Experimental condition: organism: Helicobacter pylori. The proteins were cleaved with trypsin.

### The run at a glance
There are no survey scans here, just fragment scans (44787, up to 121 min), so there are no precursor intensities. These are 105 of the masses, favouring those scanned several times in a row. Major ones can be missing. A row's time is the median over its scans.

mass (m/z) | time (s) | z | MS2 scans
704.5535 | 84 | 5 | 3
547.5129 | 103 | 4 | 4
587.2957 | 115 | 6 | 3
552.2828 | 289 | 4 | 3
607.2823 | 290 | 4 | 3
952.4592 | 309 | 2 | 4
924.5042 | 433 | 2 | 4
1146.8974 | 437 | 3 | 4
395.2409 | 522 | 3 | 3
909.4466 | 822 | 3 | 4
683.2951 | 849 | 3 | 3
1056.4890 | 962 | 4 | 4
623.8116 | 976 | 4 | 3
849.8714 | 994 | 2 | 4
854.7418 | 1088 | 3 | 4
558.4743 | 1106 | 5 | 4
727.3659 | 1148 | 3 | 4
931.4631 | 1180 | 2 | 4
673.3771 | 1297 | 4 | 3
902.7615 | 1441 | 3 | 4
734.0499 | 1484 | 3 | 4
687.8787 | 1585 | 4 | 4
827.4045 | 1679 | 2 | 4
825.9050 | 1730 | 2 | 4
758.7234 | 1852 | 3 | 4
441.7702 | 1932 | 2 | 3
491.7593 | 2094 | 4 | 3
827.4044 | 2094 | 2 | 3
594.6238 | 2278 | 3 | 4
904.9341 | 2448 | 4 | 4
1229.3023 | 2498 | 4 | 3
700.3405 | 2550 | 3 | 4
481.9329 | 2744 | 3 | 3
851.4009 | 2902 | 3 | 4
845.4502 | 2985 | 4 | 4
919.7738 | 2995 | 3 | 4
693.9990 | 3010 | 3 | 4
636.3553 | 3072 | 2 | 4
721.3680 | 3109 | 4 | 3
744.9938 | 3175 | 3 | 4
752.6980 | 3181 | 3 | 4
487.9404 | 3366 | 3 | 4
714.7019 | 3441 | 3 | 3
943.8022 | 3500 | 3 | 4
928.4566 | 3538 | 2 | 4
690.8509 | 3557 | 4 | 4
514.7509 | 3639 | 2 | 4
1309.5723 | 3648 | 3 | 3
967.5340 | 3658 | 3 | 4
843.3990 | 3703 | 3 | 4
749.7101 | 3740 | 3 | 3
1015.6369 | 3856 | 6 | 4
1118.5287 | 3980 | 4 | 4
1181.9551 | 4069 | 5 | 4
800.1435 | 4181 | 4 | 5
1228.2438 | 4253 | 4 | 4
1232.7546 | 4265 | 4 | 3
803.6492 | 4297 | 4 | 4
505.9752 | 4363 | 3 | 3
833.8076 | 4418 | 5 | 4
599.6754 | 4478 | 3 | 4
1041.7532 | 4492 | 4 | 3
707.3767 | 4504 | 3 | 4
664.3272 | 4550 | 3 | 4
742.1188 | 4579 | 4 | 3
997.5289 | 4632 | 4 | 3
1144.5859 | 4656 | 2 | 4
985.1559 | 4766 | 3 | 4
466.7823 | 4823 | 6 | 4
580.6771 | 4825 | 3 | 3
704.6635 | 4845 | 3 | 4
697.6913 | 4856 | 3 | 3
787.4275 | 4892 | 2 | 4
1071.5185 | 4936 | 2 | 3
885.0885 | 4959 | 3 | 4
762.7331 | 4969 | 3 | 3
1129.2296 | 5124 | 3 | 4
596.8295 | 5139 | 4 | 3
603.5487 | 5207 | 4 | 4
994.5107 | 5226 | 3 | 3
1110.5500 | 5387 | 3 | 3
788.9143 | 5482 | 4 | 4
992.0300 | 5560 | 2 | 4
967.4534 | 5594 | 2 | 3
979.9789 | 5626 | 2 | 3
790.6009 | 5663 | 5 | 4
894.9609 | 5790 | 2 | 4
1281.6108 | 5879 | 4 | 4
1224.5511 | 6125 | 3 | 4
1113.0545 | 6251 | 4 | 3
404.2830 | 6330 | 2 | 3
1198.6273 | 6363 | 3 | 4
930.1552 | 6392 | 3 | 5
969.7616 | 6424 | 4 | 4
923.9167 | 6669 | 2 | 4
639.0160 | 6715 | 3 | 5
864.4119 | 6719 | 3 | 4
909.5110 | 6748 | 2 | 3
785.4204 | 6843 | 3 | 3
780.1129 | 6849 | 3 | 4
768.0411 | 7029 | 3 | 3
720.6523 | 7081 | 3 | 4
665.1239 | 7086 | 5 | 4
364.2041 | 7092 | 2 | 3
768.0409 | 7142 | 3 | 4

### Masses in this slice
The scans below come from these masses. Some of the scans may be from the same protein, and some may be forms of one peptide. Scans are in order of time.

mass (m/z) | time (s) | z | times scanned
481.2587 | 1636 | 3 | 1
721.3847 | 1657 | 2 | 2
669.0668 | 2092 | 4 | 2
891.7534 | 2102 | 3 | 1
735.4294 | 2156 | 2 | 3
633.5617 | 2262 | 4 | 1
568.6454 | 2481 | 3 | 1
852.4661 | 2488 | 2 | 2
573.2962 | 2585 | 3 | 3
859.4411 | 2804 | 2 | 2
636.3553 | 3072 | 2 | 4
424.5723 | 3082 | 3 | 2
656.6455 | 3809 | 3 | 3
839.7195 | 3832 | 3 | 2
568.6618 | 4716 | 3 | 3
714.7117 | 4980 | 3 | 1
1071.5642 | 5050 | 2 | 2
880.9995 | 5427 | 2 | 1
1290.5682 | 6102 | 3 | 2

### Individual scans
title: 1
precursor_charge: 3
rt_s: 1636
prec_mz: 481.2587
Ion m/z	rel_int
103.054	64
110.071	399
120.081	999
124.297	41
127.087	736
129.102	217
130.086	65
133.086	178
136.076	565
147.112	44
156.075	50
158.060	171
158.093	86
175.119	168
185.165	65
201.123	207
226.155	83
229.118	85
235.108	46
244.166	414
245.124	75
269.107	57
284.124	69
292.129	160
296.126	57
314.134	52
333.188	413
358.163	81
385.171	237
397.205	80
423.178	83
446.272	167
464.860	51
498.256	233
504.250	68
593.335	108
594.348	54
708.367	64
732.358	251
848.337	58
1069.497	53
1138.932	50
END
Best hit: TPDAILVDIEMPK
Assignment confidence: almost certain
Peak identities: y1-H2O at 129.102, y1-NH3 at 130.086, y1 at 147.112, y2-H2O at 226.155, y2 at 244.166, PDA internal at 284.124, b3-H2O at 296.126, b3 at 314.134, DIE internal at 358.163, b4 at 385.171, PDAI internal at 397.205, b5 at 498.256, y4 at 504.250, y6 at 732.358

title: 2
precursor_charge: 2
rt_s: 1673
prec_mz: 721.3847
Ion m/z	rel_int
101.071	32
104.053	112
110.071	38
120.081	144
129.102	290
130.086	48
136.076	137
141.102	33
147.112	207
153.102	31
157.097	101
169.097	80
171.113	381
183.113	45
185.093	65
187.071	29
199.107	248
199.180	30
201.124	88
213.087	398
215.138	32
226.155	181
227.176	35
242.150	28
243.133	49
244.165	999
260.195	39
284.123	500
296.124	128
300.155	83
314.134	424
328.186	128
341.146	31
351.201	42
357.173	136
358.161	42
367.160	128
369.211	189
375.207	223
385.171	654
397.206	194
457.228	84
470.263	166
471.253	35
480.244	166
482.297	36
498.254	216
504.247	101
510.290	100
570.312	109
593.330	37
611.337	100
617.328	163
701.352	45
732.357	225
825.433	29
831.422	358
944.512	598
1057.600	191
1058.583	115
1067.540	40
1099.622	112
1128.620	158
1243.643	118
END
Same neutral mass as scan 1, at another charge. The peaks in common include scan 1's b3, b4, b5, y1, y2, y4 and y6.
Best hit: TPDAILVDIEMPK
Assignment confidence: almost certain
Peak identities: imm. M at 104.053, y1-H2O at 129.102, y1-NH3 at 130.086, y1 at 147.112, a2 at 171.113, PD-CO internal at 185.093, DA internal at 187.071, b2 at 199.107, IL-CO internal at 199.180, PD internal at 213.087, IE-CO internal at 215.138, y2-H2O at 226.155, IL internal at 227.176, IE internal at 243.133, y2 at 244.165, PDA internal at 284.123, b3-H2O at 296.124, DAI internal at 300.155, b3 at 314.134, LVD internal at 328.186, a4 at 357.173, DIE internal at 358.161, b4-H2O at 367.160, y3 at 375.207, b4 at 385.171, PDAI internal at 397.206, VDIE internal at 457.228, a5 at 470.263, b5-H2O at 480.244, b5 at 498.254, y4 at 504.247, PDAIL internal at 510.290, b6-H2O at 593.330, b6 at 611.337, y5 at 617.328, y6 at 732.357, b8 at 825.433, y7 at 831.422, y8 at 944.512, y9 at 1057.600, y10 at 1128.620, y11 at 1243.643

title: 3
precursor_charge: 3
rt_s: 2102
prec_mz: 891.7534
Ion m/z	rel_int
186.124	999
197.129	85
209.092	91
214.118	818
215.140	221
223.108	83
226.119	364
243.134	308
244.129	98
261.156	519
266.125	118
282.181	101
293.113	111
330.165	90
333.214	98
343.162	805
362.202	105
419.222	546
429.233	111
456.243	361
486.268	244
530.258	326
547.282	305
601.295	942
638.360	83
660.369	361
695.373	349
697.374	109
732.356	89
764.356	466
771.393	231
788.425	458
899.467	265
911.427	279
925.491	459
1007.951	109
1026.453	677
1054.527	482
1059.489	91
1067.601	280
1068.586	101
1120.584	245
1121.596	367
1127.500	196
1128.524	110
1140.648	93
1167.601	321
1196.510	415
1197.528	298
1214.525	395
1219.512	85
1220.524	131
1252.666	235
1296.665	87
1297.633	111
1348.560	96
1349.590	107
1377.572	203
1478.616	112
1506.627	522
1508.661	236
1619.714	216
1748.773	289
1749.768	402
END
Best hit: RSLEDYFDTSYEIEHQIQGTNK
Assignment confidence: almost certain
Peak identities: LE-CO internal at 215.140, LE internal at 243.134, y2-NH3 at 244.129, y2 at 261.156, HQ internal at 266.125, YE internal at 293.113, SLE internal at 330.165, y3 at 362.202, y4 at 419.222, b4 at 486.268, y5-NH3 at 530.258, y5 at 547.282, b5 at 601.295, y6 at 660.369, b6 at 764.356, y7-NH3 at 771.393, y7 at 788.425, b7 at 911.427, y8 at 925.491, b8 at 1026.453, y9 at 1054.527, b9 at 1127.500, y10 at 1167.601, b10-H2O at 1196.510, b10-H2O isotope at 1197.528, b10 at 1214.525, y11 at 1296.665, b12 at 1506.627, b13 at 1619.714, b14 at 1748.773, b14 isotope at 1749.768

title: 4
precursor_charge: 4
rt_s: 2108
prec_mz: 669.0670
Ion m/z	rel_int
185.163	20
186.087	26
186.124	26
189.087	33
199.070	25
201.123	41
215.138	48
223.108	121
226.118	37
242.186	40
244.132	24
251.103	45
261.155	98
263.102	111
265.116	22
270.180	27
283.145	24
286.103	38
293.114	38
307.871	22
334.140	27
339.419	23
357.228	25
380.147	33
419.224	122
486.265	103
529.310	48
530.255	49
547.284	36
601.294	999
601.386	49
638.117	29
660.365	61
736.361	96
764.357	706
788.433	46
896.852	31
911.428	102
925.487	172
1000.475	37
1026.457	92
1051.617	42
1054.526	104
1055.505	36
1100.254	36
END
The same neutral mass as scan 3, in a different charge state and at about the same time. The peaks in common include that scan's b8, y2, y4, y5, y6, y7, y8 and y9.
Best hit: RSLEDYFDTSYEIEHQIQGTNK
Assignment confidence: almost certain
Peak identities: QG internal at 186.087, TS internal at 189.087, SL internal at 201.123, SY-CO internal at 223.108, SY internal at 251.103, y2 at 261.155, FD internal at 263.102, YE-CO internal at 265.116, YE internal at 293.114, b3 at 357.228, SYE internal at 380.147, y4 at 419.224, b4 at 486.265, y5-NH3 at 530.255, y5 at 547.284, b5 at 601.294, y6 at 660.365, a6 at 736.361, b6 at 764.357, y7 at 788.433, b7 at 911.428, y8 at 925.487, b8 at 1026.457, y9 at 1054.526

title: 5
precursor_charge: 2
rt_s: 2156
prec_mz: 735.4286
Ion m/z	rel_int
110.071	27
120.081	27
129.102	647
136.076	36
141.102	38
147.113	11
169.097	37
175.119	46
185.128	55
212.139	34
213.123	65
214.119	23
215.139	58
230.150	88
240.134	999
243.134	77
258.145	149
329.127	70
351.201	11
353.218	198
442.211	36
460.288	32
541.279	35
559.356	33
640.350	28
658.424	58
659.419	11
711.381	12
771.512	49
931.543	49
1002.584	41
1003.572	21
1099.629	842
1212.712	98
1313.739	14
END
Best hit: not identified

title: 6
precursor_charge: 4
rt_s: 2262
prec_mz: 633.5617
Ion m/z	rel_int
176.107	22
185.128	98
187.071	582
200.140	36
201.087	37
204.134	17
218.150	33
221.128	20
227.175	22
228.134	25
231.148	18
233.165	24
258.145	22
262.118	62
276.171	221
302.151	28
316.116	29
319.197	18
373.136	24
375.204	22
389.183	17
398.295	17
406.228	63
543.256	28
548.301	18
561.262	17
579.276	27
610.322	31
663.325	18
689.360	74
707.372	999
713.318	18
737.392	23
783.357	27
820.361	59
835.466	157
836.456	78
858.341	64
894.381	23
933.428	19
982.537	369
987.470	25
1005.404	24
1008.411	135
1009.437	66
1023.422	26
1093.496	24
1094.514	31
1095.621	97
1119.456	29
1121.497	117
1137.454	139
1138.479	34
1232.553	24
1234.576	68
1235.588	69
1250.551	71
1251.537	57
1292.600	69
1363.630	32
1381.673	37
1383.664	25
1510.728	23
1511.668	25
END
Best hit: DAEGMSDREAFNLIFKPGFSTAK
Assignment confidence: almost certain
Peak identities: b2 at 187.071, y2-H2O at 200.140, AE internal at 201.087, y2 at 218.150, LI internal at 227.175, NL internal at 228.134, FN internal at 262.118, FK internal at 276.171, PGF internal at 302.151, b3 at 316.116, y3 at 319.197, b4 at 373.136, FNL internal at 375.204, PGFS internal at 389.183, y4 at 406.228, PGFSTA internal at 561.262, y6 at 610.322, y7-H2O at 689.360, y7 at 707.372, y8 at 835.466, y8 isotope at 836.456, y9 at 982.537, y10 at 1095.621

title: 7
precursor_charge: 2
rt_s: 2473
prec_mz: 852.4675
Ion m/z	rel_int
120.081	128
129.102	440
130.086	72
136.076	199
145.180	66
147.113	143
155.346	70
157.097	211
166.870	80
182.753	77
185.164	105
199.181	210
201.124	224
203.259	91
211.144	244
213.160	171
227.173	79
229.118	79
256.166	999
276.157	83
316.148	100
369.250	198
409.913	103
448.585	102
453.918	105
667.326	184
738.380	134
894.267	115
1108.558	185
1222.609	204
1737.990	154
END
Best hit: GVVLLDGQALAYDIEK
Assignment confidence: almost certain
Peak identities: a2 at 129.102, y1-NH3 at 130.086, imm. Y at 136.076, y1 at 147.113, b2 at 157.097, VL-CO internal at 185.164, LL-CO internal at 199.181, LD-CO internal at 201.124, VL internal at 213.160, LL internal at 227.173, LD internal at 229.118, b3 at 256.166, y2 at 276.157, b4 at 369.250, y5 at 667.326, y6 at 738.380, y11 at 1222.609

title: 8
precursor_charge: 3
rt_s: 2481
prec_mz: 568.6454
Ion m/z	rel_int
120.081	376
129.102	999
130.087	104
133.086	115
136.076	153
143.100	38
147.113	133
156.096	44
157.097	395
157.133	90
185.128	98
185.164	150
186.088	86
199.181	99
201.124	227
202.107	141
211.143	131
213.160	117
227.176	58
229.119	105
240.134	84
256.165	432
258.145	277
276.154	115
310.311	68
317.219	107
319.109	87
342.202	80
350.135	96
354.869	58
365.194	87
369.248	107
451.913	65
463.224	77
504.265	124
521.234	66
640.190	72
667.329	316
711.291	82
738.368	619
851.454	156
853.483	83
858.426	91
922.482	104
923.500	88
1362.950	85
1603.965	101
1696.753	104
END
Same neutral mass as scan 7, in a different charge state and at about the same time. Shared peaks include that scan's b2, b3, b4, y1, y2, y5 and y6.
Best hit: GVVLLDGQALAYDIEK
Assignment confidence: almost certain
Peak identities: a2 at 129.102, y1-NH3 at 130.087, imm. Y at 136.076, y1 at 147.113, b2 at 157.097, AL-CO internal at 157.133, AL internal at 185.128, VL-CO internal at 185.164, GQ internal at 186.088, LL-CO internal at 199.181, LD-CO internal at 201.124, VL internal at 213.160, LL internal at 227.176, LD internal at 229.119, b3 at 256.165, y2-H2O at 258.145, y2 at 276.154, LLD internal at 342.202, AYD internal at 350.135, b4 at 369.248, LAYD internal at 463.224, y4 at 504.265, y5 at 667.329, y6 at 738.368, y7 at 851.454, b9 at 853.483, y8 at 922.482, y8 isotope at 923.500

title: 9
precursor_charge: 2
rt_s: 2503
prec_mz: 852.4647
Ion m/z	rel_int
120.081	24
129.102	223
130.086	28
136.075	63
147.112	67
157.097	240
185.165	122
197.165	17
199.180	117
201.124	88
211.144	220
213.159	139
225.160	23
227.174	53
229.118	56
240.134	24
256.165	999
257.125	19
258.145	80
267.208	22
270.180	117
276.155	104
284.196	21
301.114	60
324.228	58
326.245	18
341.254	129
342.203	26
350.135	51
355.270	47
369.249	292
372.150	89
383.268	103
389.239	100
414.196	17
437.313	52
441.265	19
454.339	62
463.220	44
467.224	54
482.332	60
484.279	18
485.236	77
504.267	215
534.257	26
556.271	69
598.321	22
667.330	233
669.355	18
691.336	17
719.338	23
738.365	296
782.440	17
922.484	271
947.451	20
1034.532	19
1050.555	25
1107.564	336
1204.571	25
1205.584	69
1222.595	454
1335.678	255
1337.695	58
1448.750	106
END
Same neutral mass as scan 8, in a different charge state and at about the same time. Recurring here: that scan's b3, b4, y1, y2, y4, y5, y6 and y8.
Best hit: GVVLLDGQALAYDIEK
Assignment confidence: almost certain
Peak identities: a2 at 129.102, y1-NH3 at 130.086, imm. Y at 136.075, y1 at 147.112, b2 at 157.097, VL-CO internal at 185.165, LL-CO internal at 199.180, LD-CO internal at 201.124, VL internal at 213.159, LL internal at 227.174, LD internal at 229.118, b3 at 256.165, GQA internal at 257.125, y2-H2O at 258.145, y2 at 276.155, DGQ internal at 301.114, VLL internal at 326.245, a4 at 341.254, LLD internal at 342.203, AYD internal at 350.135, b4 at 369.249, DGQA internal at 372.150, y3 at 389.239, LDGQ internal at 414.196, VLLD internal at 441.265, a5 at 454.339, LAYD internal at 463.220, b5 at 482.332, y4 at 504.267, y5 at 667.330, y6 at 738.365, b8 at 782.440, y8 at 922.484, y10 at 1107.564, y11 at 1222.595, y12 at 1335.678, y13 at 1448.750

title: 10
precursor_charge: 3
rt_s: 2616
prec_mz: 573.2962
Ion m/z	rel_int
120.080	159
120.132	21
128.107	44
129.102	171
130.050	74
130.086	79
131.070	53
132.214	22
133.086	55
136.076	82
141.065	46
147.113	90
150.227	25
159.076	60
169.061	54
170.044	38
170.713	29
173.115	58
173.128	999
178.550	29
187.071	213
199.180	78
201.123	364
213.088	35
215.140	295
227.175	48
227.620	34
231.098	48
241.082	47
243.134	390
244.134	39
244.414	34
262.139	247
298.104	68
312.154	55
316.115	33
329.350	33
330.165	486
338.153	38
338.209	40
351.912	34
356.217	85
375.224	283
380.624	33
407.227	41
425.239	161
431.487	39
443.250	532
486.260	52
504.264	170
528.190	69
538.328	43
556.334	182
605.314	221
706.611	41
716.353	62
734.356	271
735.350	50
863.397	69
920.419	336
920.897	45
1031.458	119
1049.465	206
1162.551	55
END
Best hit: SIELIIEGEETELDK
Assignment confidence: almost certain
Peak identities: y1-H2O at 129.102, y1-NH3 at 130.086, y1 at 147.113, EG-CO internal at 159.076, EG-H2O internal at 169.061, a2 at 173.128, EG internal at 187.071, LI-CO internal at 199.180, b2 at 201.123, ET-H2O internal at 213.088, IE-CO internal at 215.140, LI internal at 227.175, ET internal at 231.098, IE internal at 243.134, y2-H2O at 244.134, y2 at 262.139, EGE-H2O internal at 298.104, b3-H2O at 312.154, EGE internal at 316.115, b3 at 330.165, IEL-H2O internal at 338.209, IEL internal at 356.217, y3 at 375.224, b4-H2O at 425.239, b4 at 443.250, y4-H2O at 486.260, y4 at 504.264, b5-H2O at 538.328, b5 at 556.334, y5 at 605.314, y6 at 734.356, y6 isotope at 735.350, y7 at 863.397, y8 at 920.419, y9-H2O at 1031.458, y9 at 1049.465, y10 at 1162.551

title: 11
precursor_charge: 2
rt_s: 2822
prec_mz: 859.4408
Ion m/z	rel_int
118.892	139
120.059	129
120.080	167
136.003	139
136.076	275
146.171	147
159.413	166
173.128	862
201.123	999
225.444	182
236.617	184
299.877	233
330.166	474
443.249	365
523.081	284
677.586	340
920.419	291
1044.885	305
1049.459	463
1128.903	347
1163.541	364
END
The same neutral mass as scan 10, in a different charge state, but 3 min later. The peaks in common include scan 10's b2, b3, b4, y8 and y9.
Best hit: SIELIIEGEETELDK
Assignment confidence: highly likely
Peak identities: a2 at 173.128, b2 at 201.123, b3 at 330.166, b4 at 443.249, y8 at 920.419, y9 at 1049.459

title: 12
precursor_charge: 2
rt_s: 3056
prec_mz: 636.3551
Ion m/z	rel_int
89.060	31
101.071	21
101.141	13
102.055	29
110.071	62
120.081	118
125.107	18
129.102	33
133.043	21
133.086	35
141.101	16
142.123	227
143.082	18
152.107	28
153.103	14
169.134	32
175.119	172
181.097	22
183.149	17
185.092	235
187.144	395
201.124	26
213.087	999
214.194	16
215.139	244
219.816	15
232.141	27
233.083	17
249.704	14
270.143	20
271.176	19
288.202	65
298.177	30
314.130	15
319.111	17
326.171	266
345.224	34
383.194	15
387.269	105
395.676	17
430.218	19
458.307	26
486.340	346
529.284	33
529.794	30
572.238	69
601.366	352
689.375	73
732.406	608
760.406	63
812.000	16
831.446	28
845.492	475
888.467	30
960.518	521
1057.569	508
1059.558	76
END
Best hit: ITPDIMDVVLR
Assignment confidence: almost certain
Peak identities: y1 at 175.119, PD-CO internal at 185.092, a2 at 187.144, PD internal at 213.087, b2 at 215.139, y2-NH3 at 271.176, y2 at 288.202, TPD internal at 314.130, PDI internal at 326.171, y3 at 387.269, y4 at 486.340, y9 2+ at 529.284, y9 2+ isotope at 529.794, PDIMD internal at 572.238, y5 at 601.366, y6 at 732.406, y7 at 845.492, y8 at 960.518, y9 at 1057.569

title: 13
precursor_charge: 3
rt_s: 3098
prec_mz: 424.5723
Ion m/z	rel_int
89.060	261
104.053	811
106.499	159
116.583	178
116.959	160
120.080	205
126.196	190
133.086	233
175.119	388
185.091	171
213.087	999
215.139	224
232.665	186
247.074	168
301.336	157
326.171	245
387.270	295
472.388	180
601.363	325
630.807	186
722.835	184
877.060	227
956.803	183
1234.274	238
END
Same neutral mass as scan 12, at another charge. Recurring here: scan 12's b2, y1, y3 and y5.
Best hit: ITPDIMDVVLR
Assignment confidence: highly likely
Peak identities: imm. M at 104.053, y1 at 175.119, b2 at 215.139, PDI internal at 326.171, y3 at 387.270, y5 at 601.363

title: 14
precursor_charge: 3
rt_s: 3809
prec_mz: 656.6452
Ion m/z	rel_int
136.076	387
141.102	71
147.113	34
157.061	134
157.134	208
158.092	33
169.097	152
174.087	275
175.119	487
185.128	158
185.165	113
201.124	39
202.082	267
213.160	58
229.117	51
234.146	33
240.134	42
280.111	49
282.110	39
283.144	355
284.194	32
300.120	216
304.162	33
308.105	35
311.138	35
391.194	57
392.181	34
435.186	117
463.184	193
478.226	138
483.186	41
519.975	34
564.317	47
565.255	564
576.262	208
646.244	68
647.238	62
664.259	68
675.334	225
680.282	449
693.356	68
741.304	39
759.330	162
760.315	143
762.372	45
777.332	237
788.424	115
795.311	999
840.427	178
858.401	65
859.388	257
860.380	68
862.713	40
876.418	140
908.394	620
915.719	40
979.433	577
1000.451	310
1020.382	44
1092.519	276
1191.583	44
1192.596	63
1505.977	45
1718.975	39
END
Best hit: NSPSDYIVLAIDDSSTDR
Assignment confidence: almost certain
Peak identities: imm. Y at 136.076, LA-CO internal at 157.134, y1-NH3 at 158.092, a2 at 174.087, y1 at 175.119, LA internal at 185.128, IV-CO internal at 185.165, ID-CO internal at 201.124, b2 at 202.082, IV internal at 213.160, ID internal at 229.117, b3-NH3 at 282.110, VLA internal at 284.194, PSD internal at 300.120, y3 at 391.194, DYI internal at 392.181, PSDY internal at 463.184, y4 at 478.226, b5-H2O at 483.186, y5 at 565.255, PSDYI internal at 576.262, b6-H2O at 646.244, b6-NH3 at 647.238, b6 at 664.259, PSDYIV internal at 675.334, y6 at 680.282, b7-H2O at 759.330, b7-NH3 at 760.315, y7 at 795.311, b8-H2O at 858.401, b8-NH3 at 859.388, b8-NH3 isotope at 860.380, b8 at 876.418, y8 at 908.394, y9 at 979.433, y10 at 1092.519, y11 at 1191.583, y11 isotope at 1192.596

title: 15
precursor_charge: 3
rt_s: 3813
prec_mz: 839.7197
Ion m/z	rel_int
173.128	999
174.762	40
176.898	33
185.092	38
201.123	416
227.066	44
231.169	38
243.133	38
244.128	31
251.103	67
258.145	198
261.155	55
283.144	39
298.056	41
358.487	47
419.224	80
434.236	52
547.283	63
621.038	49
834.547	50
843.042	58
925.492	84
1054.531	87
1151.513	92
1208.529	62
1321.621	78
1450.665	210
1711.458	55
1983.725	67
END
Relative to scan 3, this peptide measures about 156.10 Da lighter. Shared peaks include scan 3's y2, y4, y5, y8 and y9.
Best hit: SLEDYFDTSYEIEHQIQGTNK
Assignment confidence: highly likely
Peak identities: a2 at 173.128, b2 at 201.123, LE internal at 243.133, y2-NH3 at 244.128, SY internal at 251.103, y2 at 261.155, y4 at 419.224, y5 at 547.283, y8 at 925.492, y9 at 1054.531

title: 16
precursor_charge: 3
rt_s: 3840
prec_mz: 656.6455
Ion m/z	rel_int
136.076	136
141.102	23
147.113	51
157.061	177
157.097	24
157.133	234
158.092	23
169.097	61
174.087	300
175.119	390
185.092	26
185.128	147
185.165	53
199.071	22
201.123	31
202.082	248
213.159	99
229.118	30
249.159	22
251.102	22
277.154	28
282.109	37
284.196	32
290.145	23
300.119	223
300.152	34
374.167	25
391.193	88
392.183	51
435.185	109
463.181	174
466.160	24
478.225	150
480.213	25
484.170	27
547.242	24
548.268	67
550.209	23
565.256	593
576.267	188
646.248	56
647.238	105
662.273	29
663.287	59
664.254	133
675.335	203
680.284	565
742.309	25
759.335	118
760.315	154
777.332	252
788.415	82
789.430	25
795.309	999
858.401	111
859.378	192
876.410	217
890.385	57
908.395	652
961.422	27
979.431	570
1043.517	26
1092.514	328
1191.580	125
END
Same precursor as scan 14. The peaks in common include that scan's y4, y5, y6, y7, y8, y9, y10 and y11.
Best hit: NSPSDYIVLAIDDSSTDR
Assignment confidence: almost certain
Peak identities: imm. Y at 136.076, SP-CO internal at 157.097, LA-CO internal at 157.133, y1-NH3 at 158.092, a2 at 174.087, y1 at 175.119, SP internal at 185.092, LA internal at 185.128, IV-CO internal at 185.165, ID-CO internal at 201.123, b2 at 202.082, IV internal at 213.159, ID internal at 229.118, YI-CO internal at 249.159, YI internal at 277.154, b3-NH3 at 282.109, VLA internal at 284.196, y2 at 290.145, PSD internal at 300.119, AID internal at 300.152, y3-NH3 at 374.167, y3 at 391.193, DYI internal at 392.183, PSDY internal at 463.181, y4 at 478.225, b5-NH3 at 484.170, y5-H2O at 547.242, y5 at 565.256, PSDYI internal at 576.267, b6-H2O at 646.248, y6-H2O at 662.273, b6 at 664.254, PSDYIV internal at 675.335, y6 at 680.284, b7-H2O at 759.335, b7-NH3 at 760.315, b7 at 777.332, y7 at 795.309, b8-H2O at 858.401, b8-NH3 at 859.378, b8 at 876.410, y8-H2O at 890.385, y8 at 908.395, y9-H2O at 961.422, y9 at 979.431, y10 at 1092.514, y11 at 1191.580

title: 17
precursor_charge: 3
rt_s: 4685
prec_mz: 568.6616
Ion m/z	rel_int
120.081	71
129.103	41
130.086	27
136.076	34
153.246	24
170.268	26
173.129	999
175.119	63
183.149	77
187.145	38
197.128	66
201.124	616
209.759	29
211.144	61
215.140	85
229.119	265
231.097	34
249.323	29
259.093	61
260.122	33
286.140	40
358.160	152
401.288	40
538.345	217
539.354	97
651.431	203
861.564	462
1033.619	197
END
Best hit: SIVEEIGDPLIHIIR
Assignment confidence: almost certain
Peak identities: a2 at 173.129, y1 at 175.119, PL-CO internal at 183.149, b2 at 201.124, PL internal at 211.144, VE internal at 229.119, EE-CO internal at 231.097, EE internal at 259.093, IGD internal at 286.140, VEE internal at 358.160, y3 at 401.288, y4 at 538.345, y4 isotope at 539.354, y5 at 651.431, y7 at 861.564, y9 at 1033.619

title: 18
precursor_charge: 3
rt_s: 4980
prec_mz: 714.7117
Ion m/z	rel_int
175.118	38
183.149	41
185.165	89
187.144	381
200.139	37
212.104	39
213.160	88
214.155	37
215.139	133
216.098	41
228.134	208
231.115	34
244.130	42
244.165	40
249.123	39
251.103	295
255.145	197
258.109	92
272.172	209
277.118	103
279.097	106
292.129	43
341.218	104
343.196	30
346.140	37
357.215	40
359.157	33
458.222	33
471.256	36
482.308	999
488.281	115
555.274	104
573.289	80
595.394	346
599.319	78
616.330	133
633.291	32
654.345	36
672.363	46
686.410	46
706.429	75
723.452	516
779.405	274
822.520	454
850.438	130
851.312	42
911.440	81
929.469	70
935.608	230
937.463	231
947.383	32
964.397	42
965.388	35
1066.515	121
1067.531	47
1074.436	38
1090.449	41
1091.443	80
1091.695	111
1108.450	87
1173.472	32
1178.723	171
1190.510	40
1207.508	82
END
Best hit: DYNTDQNISGVLVQLPLPR
Assignment confidence: almost certain
Peak identities: y1 at 175.118, VL-CO internal at 185.165, NI-CO internal at 200.139, VL internal at 213.160, NT internal at 216.098, NI internal at 228.134, SGV internal at 244.130, a2 at 251.103, y2-NH3 at 255.145, y2 at 272.172, b2 at 279.097, LVQ internal at 341.218, ISGV internal at 357.215, y4 at 482.308, y5 at 595.394, y6-NH3 at 706.429, y6 at 723.452, y7 at 822.520, b7 at 851.312, y8 at 935.608, b8-NH3 at 947.383, b8 at 964.397, b8 isotope at 965.388, b10-H2O at 1090.449, b10-NH3 at 1091.443, y10 at 1091.695, b10 at 1108.450, y11 at 1178.723, b11-NH3 at 1190.510, b11 at 1207.508
Likely also present: TLQTEVQEFESAYQNNLK, 3+, precursor 714.68. Ions: b2 at 215.139, b3 at 343.196, y4 at 488.281, b5 at 573.289, b6 at 672.363, y6 at 779.405, y7 at 850.438, b8 at 929.469, y8 at 937.463, y9 at 1066.515

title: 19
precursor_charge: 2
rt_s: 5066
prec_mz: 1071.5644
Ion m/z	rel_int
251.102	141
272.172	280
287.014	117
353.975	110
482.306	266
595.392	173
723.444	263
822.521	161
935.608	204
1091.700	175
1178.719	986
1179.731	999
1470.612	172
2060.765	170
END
Same neutral mass as scan 18, in a different charge state. The peaks in common include scan 18's y2, y4, y5, y6, y7, y8, y10 and y11.
Best hit: DYNTDQNISGVLVQLPLPR
Assignment confidence: highly likely
Peak identities: a2 at 251.102, y2 at 272.172, y4 at 482.306, y5 at 595.392, y6 at 723.444, y7 at 822.521, y8 at 935.608, y10 at 1091.700, y11 at 1178.719, y11 isotope at 1179.731

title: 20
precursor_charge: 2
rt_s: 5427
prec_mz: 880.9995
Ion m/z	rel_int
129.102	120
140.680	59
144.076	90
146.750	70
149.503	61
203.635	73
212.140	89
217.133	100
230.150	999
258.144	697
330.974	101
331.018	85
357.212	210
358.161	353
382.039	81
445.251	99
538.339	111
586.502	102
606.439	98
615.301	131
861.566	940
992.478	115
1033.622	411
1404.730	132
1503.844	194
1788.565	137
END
Best hit: [Carbamidomethyl]-SIVEEIGDPLIHIIR
Assignment confidence: less likely
Peak identities: a2 at 230.150, b2 at 258.144, b3 at 357.212, VEE internal at 358.161, y4 at 538.339, b5 at 615.301, y7 at 861.566, y9 at 1033.622, y13 at 1503.844

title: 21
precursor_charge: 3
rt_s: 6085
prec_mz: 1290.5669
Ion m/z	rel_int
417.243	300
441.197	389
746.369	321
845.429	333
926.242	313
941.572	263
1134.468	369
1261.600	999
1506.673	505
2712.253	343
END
Best hit: APTTENFSSDNPLADEPDLDYANMSAEEVEAEIER
Assignment confidence: about even
Peak identities: y3 at 417.243, PDLD internal at 441.197, y6 at 746.369, y7 at 845.429, y11 at 1261.600, y13 at 1506.673

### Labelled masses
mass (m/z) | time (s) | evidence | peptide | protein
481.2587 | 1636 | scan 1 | TPDAILVDIEMPK | a variant or close relative of cheAY
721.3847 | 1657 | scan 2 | TPDAILVDIEMPK | a variant or close relative of cheAY
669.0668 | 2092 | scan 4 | RSLEDYFDTSYEIEHQIQGTNK | galU
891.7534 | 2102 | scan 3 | RSLEDYFDTSYEIEHQIQGTNK | galU
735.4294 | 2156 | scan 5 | unlabelled | -
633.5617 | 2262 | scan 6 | DAEGMSDREAFNLIFKPGFSTAK | cheAY
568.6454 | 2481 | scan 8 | GVVLLDGQALAYDIEK | folD
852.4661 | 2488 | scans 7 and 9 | GVVLLDGQALAYDIEK | folD
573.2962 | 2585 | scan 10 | SIELIIEGEETELDK | cheAY
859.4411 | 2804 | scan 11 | SIELIIEGEETELDK | cheAY
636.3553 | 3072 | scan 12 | ITPDIMDVVLR | cheAY
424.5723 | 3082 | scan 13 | ITPDIMDVVLR | cheAY
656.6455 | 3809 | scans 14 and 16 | NSPSDYIVLAIDDSSTDR | cheAY
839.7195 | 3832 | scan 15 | SLEDYFDTSYEIEHQIQGTNK | galU
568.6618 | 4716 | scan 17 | SIVEEIGDPLIHIIR | cheAY
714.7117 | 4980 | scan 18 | DYNTDQNISGVLVQLPLPR | folD
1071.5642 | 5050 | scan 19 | DYNTDQNISGVLVQLPLPR | folD
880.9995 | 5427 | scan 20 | [Carbamidomethyl]-SIVEEIGDPLIHIIR (only a guess) | cheAY, if the peptide is right
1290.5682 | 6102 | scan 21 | APTTENFSSDNPLADEPDLDYANMSAEEVEAEIER (uncertain) | a variant or close relative of cheAY, if the peptide is right

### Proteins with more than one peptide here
- Scans 1, 2, 6, 10, 11, 12, 13, 14, 16 and 17: 6 peptides of Sensor histidine kinase CheAY (cheAY, O25153) or of its close relatives. Scans 20 and 21 may belong here too.
- Scans 3, 4 and 15: 2 peptides of UTP--glucose-1-phosphate uridylyltransferase (galU, A0A0K9MLR4). These scans cover residues 60-81 of its 273 residues.
- Scans 7, 8, 9, 18 and 19: 2 peptides of Bifunctional protein FolD (folD, A0ABD7CEE1). These scans cover residues 7-22 and 90-108 of its 292 residues.